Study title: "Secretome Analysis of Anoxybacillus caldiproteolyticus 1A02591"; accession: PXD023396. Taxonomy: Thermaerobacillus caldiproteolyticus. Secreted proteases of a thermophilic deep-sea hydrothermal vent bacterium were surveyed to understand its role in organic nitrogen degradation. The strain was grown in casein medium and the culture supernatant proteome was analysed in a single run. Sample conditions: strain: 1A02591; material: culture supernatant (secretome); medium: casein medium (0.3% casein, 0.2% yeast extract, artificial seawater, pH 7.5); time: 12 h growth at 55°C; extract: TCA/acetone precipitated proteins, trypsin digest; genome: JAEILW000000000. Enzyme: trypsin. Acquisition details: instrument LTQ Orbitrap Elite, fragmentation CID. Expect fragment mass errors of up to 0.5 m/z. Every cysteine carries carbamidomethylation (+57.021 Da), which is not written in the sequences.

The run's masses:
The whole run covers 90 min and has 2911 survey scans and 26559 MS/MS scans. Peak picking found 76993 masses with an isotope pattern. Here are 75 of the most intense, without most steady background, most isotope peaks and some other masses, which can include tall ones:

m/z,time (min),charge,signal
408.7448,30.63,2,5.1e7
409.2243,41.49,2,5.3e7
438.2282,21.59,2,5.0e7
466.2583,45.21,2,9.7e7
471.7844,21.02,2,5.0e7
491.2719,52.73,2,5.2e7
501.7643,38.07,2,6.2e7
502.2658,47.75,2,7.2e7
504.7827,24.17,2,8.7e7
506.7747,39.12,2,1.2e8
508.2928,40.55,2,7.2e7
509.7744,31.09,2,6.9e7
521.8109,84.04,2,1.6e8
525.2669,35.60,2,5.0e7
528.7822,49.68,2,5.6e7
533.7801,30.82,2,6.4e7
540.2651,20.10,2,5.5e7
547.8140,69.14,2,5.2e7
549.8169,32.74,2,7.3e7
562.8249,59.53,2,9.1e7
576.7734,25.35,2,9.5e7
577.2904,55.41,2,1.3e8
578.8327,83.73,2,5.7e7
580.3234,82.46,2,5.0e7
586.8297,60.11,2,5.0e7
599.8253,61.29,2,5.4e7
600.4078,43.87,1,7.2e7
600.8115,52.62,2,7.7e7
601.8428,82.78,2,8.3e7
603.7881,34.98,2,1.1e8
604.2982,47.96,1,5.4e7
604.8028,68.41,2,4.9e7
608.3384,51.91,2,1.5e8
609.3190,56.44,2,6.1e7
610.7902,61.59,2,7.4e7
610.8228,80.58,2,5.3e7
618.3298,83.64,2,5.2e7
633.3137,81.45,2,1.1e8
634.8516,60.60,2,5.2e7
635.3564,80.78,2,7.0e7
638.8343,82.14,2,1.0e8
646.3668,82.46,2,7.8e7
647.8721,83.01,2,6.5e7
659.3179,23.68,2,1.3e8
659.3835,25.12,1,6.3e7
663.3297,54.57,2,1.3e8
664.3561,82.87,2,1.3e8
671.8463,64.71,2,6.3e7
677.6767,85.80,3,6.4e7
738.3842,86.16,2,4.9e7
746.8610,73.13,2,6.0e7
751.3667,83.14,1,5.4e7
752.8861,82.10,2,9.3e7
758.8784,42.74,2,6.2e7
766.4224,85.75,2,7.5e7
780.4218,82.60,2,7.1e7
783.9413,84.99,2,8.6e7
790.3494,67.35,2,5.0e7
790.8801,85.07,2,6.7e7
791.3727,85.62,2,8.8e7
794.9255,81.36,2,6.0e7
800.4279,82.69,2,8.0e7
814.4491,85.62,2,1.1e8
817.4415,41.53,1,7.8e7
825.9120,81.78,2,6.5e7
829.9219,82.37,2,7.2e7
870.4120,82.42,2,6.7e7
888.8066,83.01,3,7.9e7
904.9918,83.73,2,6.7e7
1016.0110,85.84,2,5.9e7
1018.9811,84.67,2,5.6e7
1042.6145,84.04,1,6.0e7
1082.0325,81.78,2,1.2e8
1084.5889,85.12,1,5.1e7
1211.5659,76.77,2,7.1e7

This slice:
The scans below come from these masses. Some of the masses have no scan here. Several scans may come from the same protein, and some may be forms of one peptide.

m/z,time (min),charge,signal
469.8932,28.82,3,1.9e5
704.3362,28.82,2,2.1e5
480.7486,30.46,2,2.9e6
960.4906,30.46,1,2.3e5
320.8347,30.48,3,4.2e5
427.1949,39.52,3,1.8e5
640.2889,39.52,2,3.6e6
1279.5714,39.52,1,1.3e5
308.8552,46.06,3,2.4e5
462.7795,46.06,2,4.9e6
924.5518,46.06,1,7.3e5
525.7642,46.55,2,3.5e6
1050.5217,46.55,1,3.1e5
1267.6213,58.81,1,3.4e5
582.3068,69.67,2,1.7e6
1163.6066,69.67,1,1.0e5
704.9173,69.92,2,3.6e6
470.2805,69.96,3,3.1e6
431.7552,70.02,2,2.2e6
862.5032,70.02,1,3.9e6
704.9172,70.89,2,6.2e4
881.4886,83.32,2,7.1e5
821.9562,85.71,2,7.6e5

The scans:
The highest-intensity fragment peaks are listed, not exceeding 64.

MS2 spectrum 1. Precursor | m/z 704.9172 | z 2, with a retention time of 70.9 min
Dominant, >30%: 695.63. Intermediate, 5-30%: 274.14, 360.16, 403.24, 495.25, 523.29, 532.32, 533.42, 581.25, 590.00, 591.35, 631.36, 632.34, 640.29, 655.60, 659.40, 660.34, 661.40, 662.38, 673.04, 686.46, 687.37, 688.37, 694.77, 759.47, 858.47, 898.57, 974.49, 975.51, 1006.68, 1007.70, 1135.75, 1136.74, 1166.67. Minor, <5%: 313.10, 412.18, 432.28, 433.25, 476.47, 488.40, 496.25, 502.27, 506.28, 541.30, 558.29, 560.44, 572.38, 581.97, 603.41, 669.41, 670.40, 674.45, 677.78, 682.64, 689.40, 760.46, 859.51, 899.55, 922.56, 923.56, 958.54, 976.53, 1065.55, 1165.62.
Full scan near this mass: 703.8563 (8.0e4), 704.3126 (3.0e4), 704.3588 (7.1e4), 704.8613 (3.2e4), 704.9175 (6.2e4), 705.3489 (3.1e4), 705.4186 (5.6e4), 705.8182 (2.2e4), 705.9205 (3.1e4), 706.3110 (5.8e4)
Hits:
  IQLRPVAIDEVR	strong
Source protein: Dihydrolipoyllysine-residue succinyltransferase component of 2-oxoglutarate dehydrogenase complex (HNR31_002983, A0A7W0BZM2, Thermaerobacillus caldiproteolyticus)
Annotation: 695.63 precursor-H2O++ | 1006.68 b9 | 1135.75 b10 | 898.57 y8 | 631.36 y5 | 274.14 y2 | 1007.70 b9 isotope | 403.24 y3 | 1136.74 b10 isotope | 591.35 b5-NH3 | 632.34 y5 isotope | 899.55 y8 isotope

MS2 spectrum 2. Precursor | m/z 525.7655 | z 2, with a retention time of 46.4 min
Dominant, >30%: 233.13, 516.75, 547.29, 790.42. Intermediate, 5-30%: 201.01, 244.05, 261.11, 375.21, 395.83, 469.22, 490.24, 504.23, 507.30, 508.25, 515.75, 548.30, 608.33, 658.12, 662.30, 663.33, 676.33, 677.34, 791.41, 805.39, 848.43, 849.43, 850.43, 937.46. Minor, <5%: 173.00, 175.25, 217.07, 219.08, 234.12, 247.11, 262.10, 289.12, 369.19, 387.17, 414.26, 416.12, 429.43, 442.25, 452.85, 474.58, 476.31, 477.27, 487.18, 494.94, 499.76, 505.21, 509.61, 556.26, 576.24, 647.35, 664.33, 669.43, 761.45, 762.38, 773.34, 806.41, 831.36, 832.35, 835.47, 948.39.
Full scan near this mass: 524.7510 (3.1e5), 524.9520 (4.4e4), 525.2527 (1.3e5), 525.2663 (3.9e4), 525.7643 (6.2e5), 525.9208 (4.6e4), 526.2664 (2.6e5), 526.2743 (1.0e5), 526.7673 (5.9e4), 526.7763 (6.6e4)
Hits:
  LFNEGDTVR	very strong
Source protein: Dihydrolipoyllysine-residue succinyltransferase component of 2-oxoglutarate dehydrogenase complex (HNR31_002983, A0A7W0BZM2, Thermaerobacillus caldiproteolyticus)
Annotation: 790.42 y7 | 516.75 precursor-H2O++ | 547.29 y5 | 233.13 a2 | 676.33 y6 or b6 | 791.41 y7 isotope | 261.11 b2 | 504.23 b4 | 848.43 a8 | 375.21 b3 or y3 | 395.83 y7++ | 469.22 y8++ | 548.30 y5 isotope | 490.24 y4 | 937.46 y8 | 505.21 b4 isotope | 175.25 y1 | 773.34 y7-NH3 | 487.18 b4-NH3

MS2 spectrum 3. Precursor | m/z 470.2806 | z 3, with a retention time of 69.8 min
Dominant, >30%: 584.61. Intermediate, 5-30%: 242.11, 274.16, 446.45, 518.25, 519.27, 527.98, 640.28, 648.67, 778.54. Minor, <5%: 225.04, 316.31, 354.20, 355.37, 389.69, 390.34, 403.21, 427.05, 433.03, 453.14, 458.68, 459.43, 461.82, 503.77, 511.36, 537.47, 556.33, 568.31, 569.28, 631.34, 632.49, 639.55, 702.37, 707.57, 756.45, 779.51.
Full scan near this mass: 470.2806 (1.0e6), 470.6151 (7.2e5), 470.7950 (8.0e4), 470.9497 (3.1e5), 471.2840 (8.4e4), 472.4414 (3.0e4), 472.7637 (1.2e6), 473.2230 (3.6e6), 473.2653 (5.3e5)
Same neutral mass as scan 1, at another charge. Shared peaks include that scan's y2, y3 and y5.
Hits:
  IQLRPVAIDEVR	very strong
Source protein: Dihydrolipoyllysine-residue succinyltransferase component of 2-oxoglutarate dehydrogenase complex (HNR31_002983, A0A7W0BZM2, Thermaerobacillus caldiproteolyticus)
Annotation: 584.61 y10++ | 648.67 y11++ | 518.25 y4 | 242.11 b2 | 527.98 y9++ | 778.54 b7 | 446.45 b8++ | 274.16 y2 | 519.27 y4 isotope | 389.69 b7++ | 779.51 b7 isotope | 631.34 y5 | 403.21 y3 | 316.31 y5++ | 225.04 b2-NH3 | 503.77 b9++ | 702.37 y6 | 568.31 b10++ | 354.20 b6++ | 511.36 b4

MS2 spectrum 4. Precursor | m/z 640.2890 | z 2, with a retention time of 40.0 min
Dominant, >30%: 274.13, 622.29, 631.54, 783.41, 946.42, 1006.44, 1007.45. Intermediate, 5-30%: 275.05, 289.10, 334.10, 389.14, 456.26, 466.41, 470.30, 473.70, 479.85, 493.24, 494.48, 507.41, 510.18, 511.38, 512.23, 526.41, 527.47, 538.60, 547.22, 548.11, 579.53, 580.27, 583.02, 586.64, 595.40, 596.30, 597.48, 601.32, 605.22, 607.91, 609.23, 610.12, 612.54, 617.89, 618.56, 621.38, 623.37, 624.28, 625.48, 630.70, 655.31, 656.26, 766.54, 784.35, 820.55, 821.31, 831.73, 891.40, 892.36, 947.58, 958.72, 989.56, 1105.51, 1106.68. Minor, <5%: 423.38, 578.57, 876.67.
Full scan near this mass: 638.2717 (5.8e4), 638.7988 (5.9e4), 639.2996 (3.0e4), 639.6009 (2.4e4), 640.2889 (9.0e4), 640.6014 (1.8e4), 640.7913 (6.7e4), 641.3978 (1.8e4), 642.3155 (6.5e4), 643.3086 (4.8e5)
Hits:
  DAFYQEHDVR	very strong
Source protein: Dihydrolipoyllysine-residue succinyltransferase component of 2-oxoglutarate dehydrogenase complex (HNR31_002983, A0A7W0BZM2, Thermaerobacillus caldiproteolyticus)
Annotation: 1006.44 b8 | 274.13 y2 | 631.54 precursor-H2O++ | 1007.45 b8 isotope | 783.41 y6 | 946.42 y7 | 655.31 y5 | 526.41 y4 | 583.02 y9++ | 547.22 y8++ | 334.10 b3 | 473.70 y7++ | 947.58 y7 isotope | 1105.51 b9 | 784.35 y6 isotope | 891.40 b7 | 389.14 y3 | 656.26 y5 isotope | 527.47 y4 isotope | 1106.68 b9 isotope

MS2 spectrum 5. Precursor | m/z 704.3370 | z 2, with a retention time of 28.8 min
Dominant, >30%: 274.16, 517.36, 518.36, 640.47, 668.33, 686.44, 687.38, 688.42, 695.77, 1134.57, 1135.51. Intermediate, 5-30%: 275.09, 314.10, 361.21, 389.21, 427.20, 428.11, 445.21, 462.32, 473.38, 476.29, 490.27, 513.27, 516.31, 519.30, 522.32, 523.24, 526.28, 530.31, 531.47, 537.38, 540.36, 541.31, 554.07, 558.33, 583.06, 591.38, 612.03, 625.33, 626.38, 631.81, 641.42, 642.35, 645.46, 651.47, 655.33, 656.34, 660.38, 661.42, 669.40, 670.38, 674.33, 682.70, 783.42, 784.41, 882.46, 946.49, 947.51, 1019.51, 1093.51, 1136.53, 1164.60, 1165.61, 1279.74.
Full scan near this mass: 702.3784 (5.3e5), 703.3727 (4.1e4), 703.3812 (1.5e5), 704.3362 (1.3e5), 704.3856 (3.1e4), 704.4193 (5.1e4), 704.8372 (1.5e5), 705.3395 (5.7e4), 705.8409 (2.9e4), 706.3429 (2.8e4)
Against scan 4, this peptide measures about 128.10 Da heavier. The peaks in common include scan 4's y2, y3, y4, y5, y6, y7 and y9++. Moved by the same mass: scan 4's b3 to 462.32 (b4 here), b7 to 1019.51 (b8 here), b8 to 1134.57 (b9 here).
Hits:
  KDAFYQEHDVR	very strong
Source protein: Dihydrolipoyllysine-residue succinyltransferase component of 2-oxoglutarate dehydrogenase complex (HNR31_002983, A0A7W0BZM2, Thermaerobacillus caldiproteolyticus)
Annotation: 1134.57 b9 | 274.16 y2 | 640.47 y10++ | 1135.51 b9 isotope | 695.77 precursor-H2O++ | 946.49 y7 | 445.21 b4-NH3 | 583.06 y9++ | 783.42 y6 | 625.33 b5 | 655.33 y5 | 947.51 y7 isotope | 1164.60 y9 | 526.28 y4 | 1279.74 y10 | 784.41 y6 isotope | 882.46 b7 | 462.32 b4 | 1165.61 y9 isotope | 656.34 y5 isotope | 1019.51 b8 | 389.21 y3 | 1093.51 y8

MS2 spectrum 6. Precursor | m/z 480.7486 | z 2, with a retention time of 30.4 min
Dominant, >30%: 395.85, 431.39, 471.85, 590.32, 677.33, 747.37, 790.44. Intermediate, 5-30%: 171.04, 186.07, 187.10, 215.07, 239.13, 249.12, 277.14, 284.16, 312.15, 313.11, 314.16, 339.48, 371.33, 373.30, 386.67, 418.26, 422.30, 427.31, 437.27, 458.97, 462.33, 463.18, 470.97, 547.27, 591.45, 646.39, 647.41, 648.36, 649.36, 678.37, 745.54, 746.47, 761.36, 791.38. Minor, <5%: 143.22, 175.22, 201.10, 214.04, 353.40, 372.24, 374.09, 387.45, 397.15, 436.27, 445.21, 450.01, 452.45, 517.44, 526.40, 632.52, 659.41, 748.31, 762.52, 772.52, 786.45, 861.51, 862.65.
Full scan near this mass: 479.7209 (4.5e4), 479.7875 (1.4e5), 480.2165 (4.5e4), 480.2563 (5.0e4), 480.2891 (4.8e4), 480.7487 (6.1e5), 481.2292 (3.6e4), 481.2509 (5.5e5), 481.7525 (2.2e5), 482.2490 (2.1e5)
Hits:
  VALSYDHR	very strong
Source protein: Dihydrolipoyllysine-residue succinyltransferase component of 2-oxoglutarate dehydrogenase complex (HNR31_002983, A0A7W0BZM2, Thermaerobacillus caldiproteolyticus)
Annotation: 395.85 y6++ | 677.33 y5 | 471.85 precursor-H2O++ | 431.39 y7++ | 790.44 y6 | 590.32 y4 | 312.15 y2 | 678.37 y5 isotope | 791.38 y6 isotope | 171.04 b2 | 427.31 y3 | 591.45 y4 isotope | 339.48 y5++ | 649.36 b6 | 284.16 b3 | 371.33 b4 | 143.22 a2 | 861.51 y7 | 786.45 b7 | 659.41 y5-H2O | 175.22 y1

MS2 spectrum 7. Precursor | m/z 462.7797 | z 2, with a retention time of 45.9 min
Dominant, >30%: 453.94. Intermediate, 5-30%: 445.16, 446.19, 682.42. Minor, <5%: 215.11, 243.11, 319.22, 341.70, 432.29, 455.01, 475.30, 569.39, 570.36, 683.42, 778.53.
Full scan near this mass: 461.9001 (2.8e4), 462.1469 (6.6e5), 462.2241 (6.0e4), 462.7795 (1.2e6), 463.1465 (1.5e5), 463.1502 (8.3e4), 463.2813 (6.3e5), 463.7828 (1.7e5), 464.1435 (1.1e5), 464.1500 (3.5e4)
Hits:
  EILHLATK	very strong
Source protein: Dihydrolipoyllysine-residue succinyltransferase component of 2-oxoglutarate dehydrogenase complex (HNR31_002983, A0A7W0BZM2, Thermaerobacillus caldiproteolyticus)
Annotation: 453.94 precursor-H2O++ | 682.42 y6 | 569.39 y5 | 215.11 a2 | 432.29 y4 | 341.70 y6++ | 683.42 y6 isotope | 570.36 y5 isotope | 243.11 b2 | 475.30 b4-H2O | 319.22 y3

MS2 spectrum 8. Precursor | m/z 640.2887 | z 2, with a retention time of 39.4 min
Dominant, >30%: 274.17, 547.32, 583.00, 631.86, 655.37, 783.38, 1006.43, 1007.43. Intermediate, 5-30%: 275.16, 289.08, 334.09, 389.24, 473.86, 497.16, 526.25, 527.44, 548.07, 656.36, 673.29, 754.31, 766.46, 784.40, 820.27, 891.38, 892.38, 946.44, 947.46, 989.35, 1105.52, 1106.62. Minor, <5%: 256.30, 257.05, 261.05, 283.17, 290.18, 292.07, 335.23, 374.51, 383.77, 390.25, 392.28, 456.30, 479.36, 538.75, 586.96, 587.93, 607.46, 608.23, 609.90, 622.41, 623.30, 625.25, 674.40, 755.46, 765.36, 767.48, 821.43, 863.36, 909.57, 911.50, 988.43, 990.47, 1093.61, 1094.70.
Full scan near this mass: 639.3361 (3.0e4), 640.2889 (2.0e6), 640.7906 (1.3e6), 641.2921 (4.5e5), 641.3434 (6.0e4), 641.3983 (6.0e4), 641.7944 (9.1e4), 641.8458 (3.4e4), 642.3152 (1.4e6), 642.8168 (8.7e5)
The same precursor as scan 4. The peaks in common include scan 4's y3, y4, y5, y6, y7, y7++, y8++ and y9++.
Hits:
  DAFYQEHDVR	very strong
Source protein: Dihydrolipoyllysine-residue succinyltransferase component of 2-oxoglutarate dehydrogenase complex (HNR31_002983, A0A7W0BZM2, Thermaerobacillus caldiproteolyticus)
Annotation: 1006.43 b8 | 274.17 y2 | 1007.43 b8 isotope | 547.32 y8++ | 783.38 y6 | 655.37 y5 | 583.00 y9++ | 946.44 y7 | 526.25 y4 | 473.86 y7++ | 334.09 b3 | 947.46 y7 isotope | 784.40 y6 isotope | 891.38 b7 | 656.36 y5 isotope | 389.24 y3 | 527.44 y4 isotope | 497.16 b4 | 1105.52 b9 | 892.38 b7 isotope | 754.31 b6 | 989.35 b8-NH3 | 1106.62 b9 isotope | 765.36 y6-H2O | 1093.61 y8 | 990.47 b8-NH3 isotope | 988.43 b8-H2O | 608.23 b5-NH3 | 863.36 a7 | 1094.70 y8 isotope | 390.25 y3 isotope | 755.46 b6 isotope | 625.25 b5

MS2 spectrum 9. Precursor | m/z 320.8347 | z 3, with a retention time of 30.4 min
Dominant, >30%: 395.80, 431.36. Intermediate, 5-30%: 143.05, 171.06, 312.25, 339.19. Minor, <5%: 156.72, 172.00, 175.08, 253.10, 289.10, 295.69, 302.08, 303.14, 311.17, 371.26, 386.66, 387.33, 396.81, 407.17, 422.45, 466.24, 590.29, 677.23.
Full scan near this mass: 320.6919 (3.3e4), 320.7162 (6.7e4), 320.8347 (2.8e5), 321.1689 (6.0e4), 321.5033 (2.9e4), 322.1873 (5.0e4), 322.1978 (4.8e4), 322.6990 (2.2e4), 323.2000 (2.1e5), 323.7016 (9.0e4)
Same neutral mass as scan 6, in a different charge state and at about the same time. The peaks in common include that scan's b2, b4, y1, y2, y4, y5++, y6++ and y7++.
Hits:
  VALSYDHR	very strong
Source protein: Dihydrolipoyllysine-residue succinyltransferase component of 2-oxoglutarate dehydrogenase complex (HNR31_002983, A0A7W0BZM2, Thermaerobacillus caldiproteolyticus)
Annotation: 395.80 y6++ | 431.36 y7++ | 171.06 b2 | 143.05 a2 or b3++ | 339.19 y5++ | 312.25 y2 | 386.66 y6-H2O++ | 175.08 y1 | 590.29 y4 | 371.26 b4

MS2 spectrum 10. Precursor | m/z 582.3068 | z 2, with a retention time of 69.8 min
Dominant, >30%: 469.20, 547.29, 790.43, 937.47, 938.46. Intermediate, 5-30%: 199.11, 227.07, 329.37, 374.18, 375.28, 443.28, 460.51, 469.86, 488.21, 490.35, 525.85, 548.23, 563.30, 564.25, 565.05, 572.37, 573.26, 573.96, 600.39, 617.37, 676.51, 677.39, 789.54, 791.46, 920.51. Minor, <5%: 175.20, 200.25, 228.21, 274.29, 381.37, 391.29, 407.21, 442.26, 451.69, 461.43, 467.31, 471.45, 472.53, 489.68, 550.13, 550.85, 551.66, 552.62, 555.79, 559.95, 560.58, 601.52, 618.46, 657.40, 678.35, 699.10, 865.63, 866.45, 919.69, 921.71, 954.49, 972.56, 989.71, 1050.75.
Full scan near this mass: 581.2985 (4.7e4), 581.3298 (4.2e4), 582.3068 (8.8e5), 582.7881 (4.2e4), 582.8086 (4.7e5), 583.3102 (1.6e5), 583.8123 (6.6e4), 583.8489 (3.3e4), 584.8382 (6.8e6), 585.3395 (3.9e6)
Against scan 2, the neutral mass is about 113.08 Da heavier. Recurring here: scan 2's y1, y4, y5, y7, y8 and y8++. Moved by the same mass: scan 2's b2 to 374.18 (b3 here), b4 to 617.37 (b5 here).
Hits:
  LLFNEGDTVR	very strong
Source protein: Dihydrolipoyllysine-residue succinyltransferase component of 2-oxoglutarate dehydrogenase complex (HNR31_002983, A0A7W0BZM2, Thermaerobacillus caldiproteolyticus)
Annotation: 937.47 y8 | 547.29 y5 | 938.46 y8 isotope | 790.43 y7 | 469.20 y8++ | 676.51 y6 | 199.11 a2 | 227.07 b2 | 791.46 y7 isotope | 548.23 y5 isotope | 525.85 y9++ | 573.26 precursor-H2O++ | 617.37 b5 | 375.28 y3 | 677.39 y6 isotope | 374.18 b3 | 600.39 b5-NH3 | 490.35 y4 | 920.51 y8-NH3 | 789.54 b7 | 471.45 b4-NH3 | 601.52 b5-NH3 isotope | 618.46 b5 isotope | 175.20 y1 | 657.40 b6-NH3 | 921.71 y8-NH3 isotope | 972.56 b9-NH3

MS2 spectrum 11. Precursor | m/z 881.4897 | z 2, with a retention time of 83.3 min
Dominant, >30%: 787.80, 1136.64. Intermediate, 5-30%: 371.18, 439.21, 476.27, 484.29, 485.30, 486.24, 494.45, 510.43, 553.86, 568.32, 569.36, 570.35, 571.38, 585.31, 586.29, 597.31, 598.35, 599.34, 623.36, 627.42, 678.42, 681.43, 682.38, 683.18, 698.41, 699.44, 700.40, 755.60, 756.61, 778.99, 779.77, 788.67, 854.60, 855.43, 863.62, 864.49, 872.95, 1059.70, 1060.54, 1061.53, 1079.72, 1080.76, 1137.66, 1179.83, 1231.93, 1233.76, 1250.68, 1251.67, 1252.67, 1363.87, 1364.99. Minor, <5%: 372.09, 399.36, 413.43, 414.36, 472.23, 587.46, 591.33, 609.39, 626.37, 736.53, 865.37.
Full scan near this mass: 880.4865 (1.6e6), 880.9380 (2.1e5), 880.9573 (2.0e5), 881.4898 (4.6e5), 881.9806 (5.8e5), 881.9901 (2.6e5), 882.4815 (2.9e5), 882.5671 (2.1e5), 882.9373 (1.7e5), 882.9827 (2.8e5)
Hits:
  STPILNGPQVGILGMHK	very strong
Source protein: Dihydrolipoyllysine-residue succinyltransferase component of 2-oxoglutarate dehydrogenase complex (HNR31_002983, A0A7W0BZM2, Thermaerobacillus caldiproteolyticus)
Annotation: 787.80 y15++ | 1136.64 y11 | 1137.66 y11 isotope | 682.38 y13++ | 598.35 a6 | 755.60 y7 | 1079.72 y10 | 1250.68 y12 | 585.31 y5 | 854.60 y8 | 484.29 a5 | 568.32 y5-NH3 | 1233.76 y12-NH3 | 681.43 y6-NH3 | 756.61 y7 isotope | 1080.76 y10 isotope | 371.18 a4 | 1363.87 y13 | 698.41 y6 | 494.45 b5-H2O | 472.23 y4 | 626.37 b6 | 609.39 b6-NH3 | 399.36 b4

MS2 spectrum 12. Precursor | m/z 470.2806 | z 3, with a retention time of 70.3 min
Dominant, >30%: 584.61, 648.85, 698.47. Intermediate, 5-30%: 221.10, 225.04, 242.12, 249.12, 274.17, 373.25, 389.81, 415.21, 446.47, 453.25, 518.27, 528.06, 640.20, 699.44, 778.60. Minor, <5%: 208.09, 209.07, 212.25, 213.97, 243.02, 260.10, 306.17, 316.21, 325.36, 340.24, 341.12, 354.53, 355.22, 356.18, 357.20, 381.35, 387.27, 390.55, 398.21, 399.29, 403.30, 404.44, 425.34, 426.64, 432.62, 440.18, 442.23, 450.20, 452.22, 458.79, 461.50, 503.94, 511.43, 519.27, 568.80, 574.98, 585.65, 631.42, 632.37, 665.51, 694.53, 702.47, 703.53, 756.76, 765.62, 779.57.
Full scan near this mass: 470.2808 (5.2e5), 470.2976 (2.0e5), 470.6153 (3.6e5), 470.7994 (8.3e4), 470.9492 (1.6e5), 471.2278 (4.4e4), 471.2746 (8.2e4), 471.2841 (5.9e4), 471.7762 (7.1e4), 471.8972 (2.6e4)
The same precursor as scan 3. The peaks in common include that scan's y2, y3, y4, y5, y5++, y6, y10++ and y11++.
Hits:
  IQLRPVAIDEVR	very strong
Source protein: Dihydrolipoyllysine-residue succinyltransferase component of 2-oxoglutarate dehydrogenase complex (HNR31_002983, A0A7W0BZM2, Thermaerobacillus caldiproteolyticus)
Annotation: 584.61 y10++ | 648.85 y11++ | 242.12 b2 | 518.27 y4 | 640.20 y11-NH3++ | 778.60 b7 | 446.47 b8++ | 274.17 y2 | 389.81 b7++ | 631.42 y5 | 403.30 y3 | 503.94 b9++ | 702.47 y6 | 316.21 y5++ | 519.27 y4 isotope | 779.57 b7 isotope | 632.37 y5 isotope | 404.44 y3 isotope | 703.53 y6 isotope

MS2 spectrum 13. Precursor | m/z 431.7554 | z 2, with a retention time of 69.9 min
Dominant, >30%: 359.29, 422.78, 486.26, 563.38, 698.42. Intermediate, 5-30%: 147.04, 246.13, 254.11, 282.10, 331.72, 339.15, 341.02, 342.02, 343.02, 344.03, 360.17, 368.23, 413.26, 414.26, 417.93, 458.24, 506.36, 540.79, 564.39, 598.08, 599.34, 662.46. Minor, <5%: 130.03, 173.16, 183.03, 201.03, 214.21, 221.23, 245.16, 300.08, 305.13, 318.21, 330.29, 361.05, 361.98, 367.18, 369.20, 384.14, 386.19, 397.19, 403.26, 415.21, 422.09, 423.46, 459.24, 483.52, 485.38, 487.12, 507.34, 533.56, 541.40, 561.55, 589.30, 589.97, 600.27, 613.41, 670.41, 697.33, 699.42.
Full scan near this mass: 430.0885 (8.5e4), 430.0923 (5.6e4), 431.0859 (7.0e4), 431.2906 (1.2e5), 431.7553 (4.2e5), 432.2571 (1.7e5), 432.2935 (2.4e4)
Hits:
  EAVGFLVK	very strong
Source protein: Dihydrolipoyllysine-residue succinyltransferase component of 2-oxoglutarate dehydrogenase complex (HNR31_002983, A0A7W0BZM2, Thermaerobacillus caldiproteolyticus)
Annotation: 359.29 y3 | 486.26 b5-H2O | 563.38 y5 | 698.42 b7-H2O | 422.78 precursor-H2O++ | 331.72 y6++ | 282.10 b3-H2O or y5++ | 599.34 b6-H2O | 147.04 y1 | 246.13 y2 | 339.15 b4-H2O | 662.46 y6 | 506.36 y4 | 360.17 y3 isotope | 564.39 y5 isotope | 487.12 b5-H2O isotope | 699.42 b7-H2O isotope | 183.03 b2-H2O | 130.03 y1-NH3 | 173.16 a2 | 600.27 b6-H2O isotope | 507.34 y4 isotope

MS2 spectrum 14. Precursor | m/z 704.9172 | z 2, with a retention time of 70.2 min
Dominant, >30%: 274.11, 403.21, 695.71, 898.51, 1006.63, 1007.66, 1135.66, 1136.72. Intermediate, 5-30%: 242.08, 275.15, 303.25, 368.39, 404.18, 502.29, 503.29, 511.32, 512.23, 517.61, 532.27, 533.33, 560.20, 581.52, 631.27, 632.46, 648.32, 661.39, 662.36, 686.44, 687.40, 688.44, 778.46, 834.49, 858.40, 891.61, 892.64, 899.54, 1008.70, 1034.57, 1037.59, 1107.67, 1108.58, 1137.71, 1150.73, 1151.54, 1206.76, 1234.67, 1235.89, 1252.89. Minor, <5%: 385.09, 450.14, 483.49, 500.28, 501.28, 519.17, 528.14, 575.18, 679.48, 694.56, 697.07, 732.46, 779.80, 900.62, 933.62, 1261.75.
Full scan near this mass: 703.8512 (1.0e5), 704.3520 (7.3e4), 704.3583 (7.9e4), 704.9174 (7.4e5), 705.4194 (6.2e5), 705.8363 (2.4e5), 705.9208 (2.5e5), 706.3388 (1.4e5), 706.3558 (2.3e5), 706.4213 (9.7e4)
The same precursor as scan 1. The peaks in common include that scan's b9, b10, y2, y3, y5 and y8.
Hits:
  IQLRPVAIDEVR	very strong
Source protein: Dihydrolipoyllysine-residue succinyltransferase component of 2-oxoglutarate dehydrogenase complex (HNR31_002983, A0A7W0BZM2, Thermaerobacillus caldiproteolyticus)
Annotation: 1006.63 b9 | 695.71 precursor-H2O++ | 1135.66 b10 | 898.51 y8 | 274.11 y2 | 1007.66 b9 isotope | 1136.72 b10 isotope | 403.21 y3 | 899.54 y8 isotope | 511.32 b4 | 1234.67 b11 | 1107.67 a10 | 891.61 b8 | 404.18 y3 isotope | 631.27 y5 | 1037.59 y9-NH3 | 1150.73 y10-NH3 | 512.23 b4 isotope | 1151.54 y10-NH3 isotope | 242.08 b2 | 648.32 y11++ | 892.64 b8 isotope | 1206.76 a11 | 778.46 b7 | 679.48 a6 | 500.28 y4-H2O

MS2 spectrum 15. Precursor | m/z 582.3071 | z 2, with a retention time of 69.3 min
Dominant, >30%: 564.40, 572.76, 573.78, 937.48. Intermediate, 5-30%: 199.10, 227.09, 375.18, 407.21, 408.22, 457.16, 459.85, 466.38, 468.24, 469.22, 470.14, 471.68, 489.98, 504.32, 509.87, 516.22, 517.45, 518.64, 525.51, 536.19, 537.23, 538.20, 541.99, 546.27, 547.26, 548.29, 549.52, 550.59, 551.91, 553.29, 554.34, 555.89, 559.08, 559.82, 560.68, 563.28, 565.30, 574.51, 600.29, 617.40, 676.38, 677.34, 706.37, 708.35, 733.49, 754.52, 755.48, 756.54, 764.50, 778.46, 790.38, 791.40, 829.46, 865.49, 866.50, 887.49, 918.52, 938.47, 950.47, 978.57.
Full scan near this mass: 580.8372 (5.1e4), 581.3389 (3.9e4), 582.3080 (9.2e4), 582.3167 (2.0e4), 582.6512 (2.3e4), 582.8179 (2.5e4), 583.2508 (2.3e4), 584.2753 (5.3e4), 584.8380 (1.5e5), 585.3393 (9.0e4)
The same precursor as scan 10. The peaks in common include scan 10's b2, b5, y3, y5, y6, y7, y8 and y8++.
Hits:
  LLFNEGDTVR	very strong
Source protein: Dihydrolipoyllysine-residue succinyltransferase component of 2-oxoglutarate dehydrogenase complex (HNR31_002983, A0A7W0BZM2, Thermaerobacillus caldiproteolyticus)
Annotation: 937.48 y8 | 547.26 y5 | 469.22 y8++ | 790.38 y7 | 938.47 y8 isotope | 676.38 y6 | 227.09 b2 | 548.29 y5 isotope | 199.10 a2 | 617.40 b5 | 375.18 y3 | 791.40 y7 isotope | 600.29 b5-NH3

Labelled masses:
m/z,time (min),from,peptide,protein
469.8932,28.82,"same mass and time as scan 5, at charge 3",KDAFYQEHDVR,Dihydrolipoyllysine-residue succinyltransferase component of 2-oxoglutarate dehydrogenase complex (A0A7W0BZM2)
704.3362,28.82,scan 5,KDAFYQEHDVR,Dihydrolipoyllysine-residue succinyltransferase component of 2-oxoglutarate dehydrogenase complex (A0A7W0BZM2)
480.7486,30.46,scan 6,VALSYDHR,Dihydrolipoyllysine-residue succinyltransferase component of 2-oxoglutarate dehydrogenase complex (A0A7W0BZM2)
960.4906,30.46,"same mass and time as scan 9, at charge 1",VALSYDHR,Dihydrolipoyllysine-residue succinyltransferase component of 2-oxoglutarate dehydrogenase complex (A0A7W0BZM2)
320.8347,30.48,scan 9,VALSYDHR,Dihydrolipoyllysine-residue succinyltransferase component of 2-oxoglutarate dehydrogenase complex (A0A7W0BZM2)
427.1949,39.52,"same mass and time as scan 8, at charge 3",DAFYQEHDVR,Dihydrolipoyllysine-residue succinyltransferase component of 2-oxoglutarate dehydrogenase complex (A0A7W0BZM2)
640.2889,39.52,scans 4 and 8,DAFYQEHDVR,Dihydrolipoyllysine-residue succinyltransferase component of 2-oxoglutarate dehydrogenase complex (A0A7W0BZM2)
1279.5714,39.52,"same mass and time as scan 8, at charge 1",DAFYQEHDVR,Dihydrolipoyllysine-residue succinyltransferase component of 2-oxoglutarate dehydrogenase complex (A0A7W0BZM2)
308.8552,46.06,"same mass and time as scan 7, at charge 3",EILHLATK,Dihydrolipoyllysine-residue succinyltransferase component of 2-oxoglutarate dehydrogenase complex (A0A7W0BZM2)
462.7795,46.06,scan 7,EILHLATK,Dihydrolipoyllysine-residue succinyltransferase component of 2-oxoglutarate dehydrogenase complex (A0A7W0BZM2)
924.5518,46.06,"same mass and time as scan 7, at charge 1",EILHLATK,Dihydrolipoyllysine-residue succinyltransferase component of 2-oxoglutarate dehydrogenase complex (A0A7W0BZM2)
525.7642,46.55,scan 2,LFNEGDTVR,Dihydrolipoyllysine-residue succinyltransferase component of 2-oxoglutarate dehydrogenase complex (A0A7W0BZM2)
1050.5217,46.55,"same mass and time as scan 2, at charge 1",LFNEGDTVR,Dihydrolipoyllysine-residue succinyltransferase component of 2-oxoglutarate dehydrogenase complex (A0A7W0BZM2)
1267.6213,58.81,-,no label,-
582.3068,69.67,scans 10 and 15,LLFNEGDTVR,Dihydrolipoyllysine-residue succinyltransferase component of 2-oxoglutarate dehydrogenase complex (A0A7W0BZM2)
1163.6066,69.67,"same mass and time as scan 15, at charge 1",LLFNEGDTVR,Dihydrolipoyllysine-residue succinyltransferase component of 2-oxoglutarate dehydrogenase complex (A0A7W0BZM2)
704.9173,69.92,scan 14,IQLRPVAIDEVR,Dihydrolipoyllysine-residue succinyltransferase component of 2-oxoglutarate dehydrogenase complex (A0A7W0BZM2)
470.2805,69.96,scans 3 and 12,IQLRPVAIDEVR,Dihydrolipoyllysine-residue succinyltransferase component of 2-oxoglutarate dehydrogenase complex (A0A7W0BZM2)
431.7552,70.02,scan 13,EAVGFLVK,Dihydrolipoyllysine-residue succinyltransferase component of 2-oxoglutarate dehydrogenase complex (A0A7W0BZM2)
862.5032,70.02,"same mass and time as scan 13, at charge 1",EAVGFLVK,Dihydrolipoyllysine-residue succinyltransferase component of 2-oxoglutarate dehydrogenase complex (A0A7W0BZM2)
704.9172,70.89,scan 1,IQLRPVAIDEVR,Dihydrolipoyllysine-residue succinyltransferase component of 2-oxoglutarate dehydrogenase complex (A0A7W0BZM2)
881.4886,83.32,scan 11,STPILNGPQVGILGMHK,Dihydrolipoyllysine-residue succinyltransferase component of 2-oxoglutarate dehydrogenase complex (A0A7W0BZM2)
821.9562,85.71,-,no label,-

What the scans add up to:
- Scans 1, 2, 3, 4, 5, 6, 7, 8, 9, 10, 11, 12, 13, 14 and 15: 9 peptides of Dihydrolipoyllysine-residue succinyltransferase component of 2-oxoglutarate dehydrogenase complex (HNR31_002983, A0A7W0BZM2, Thermaerobacillus caldiproteolyticus). These scans cover residues 58-67, 231-241, 308-315, 344-372, 381-388 and 394-401 of its 416 residues.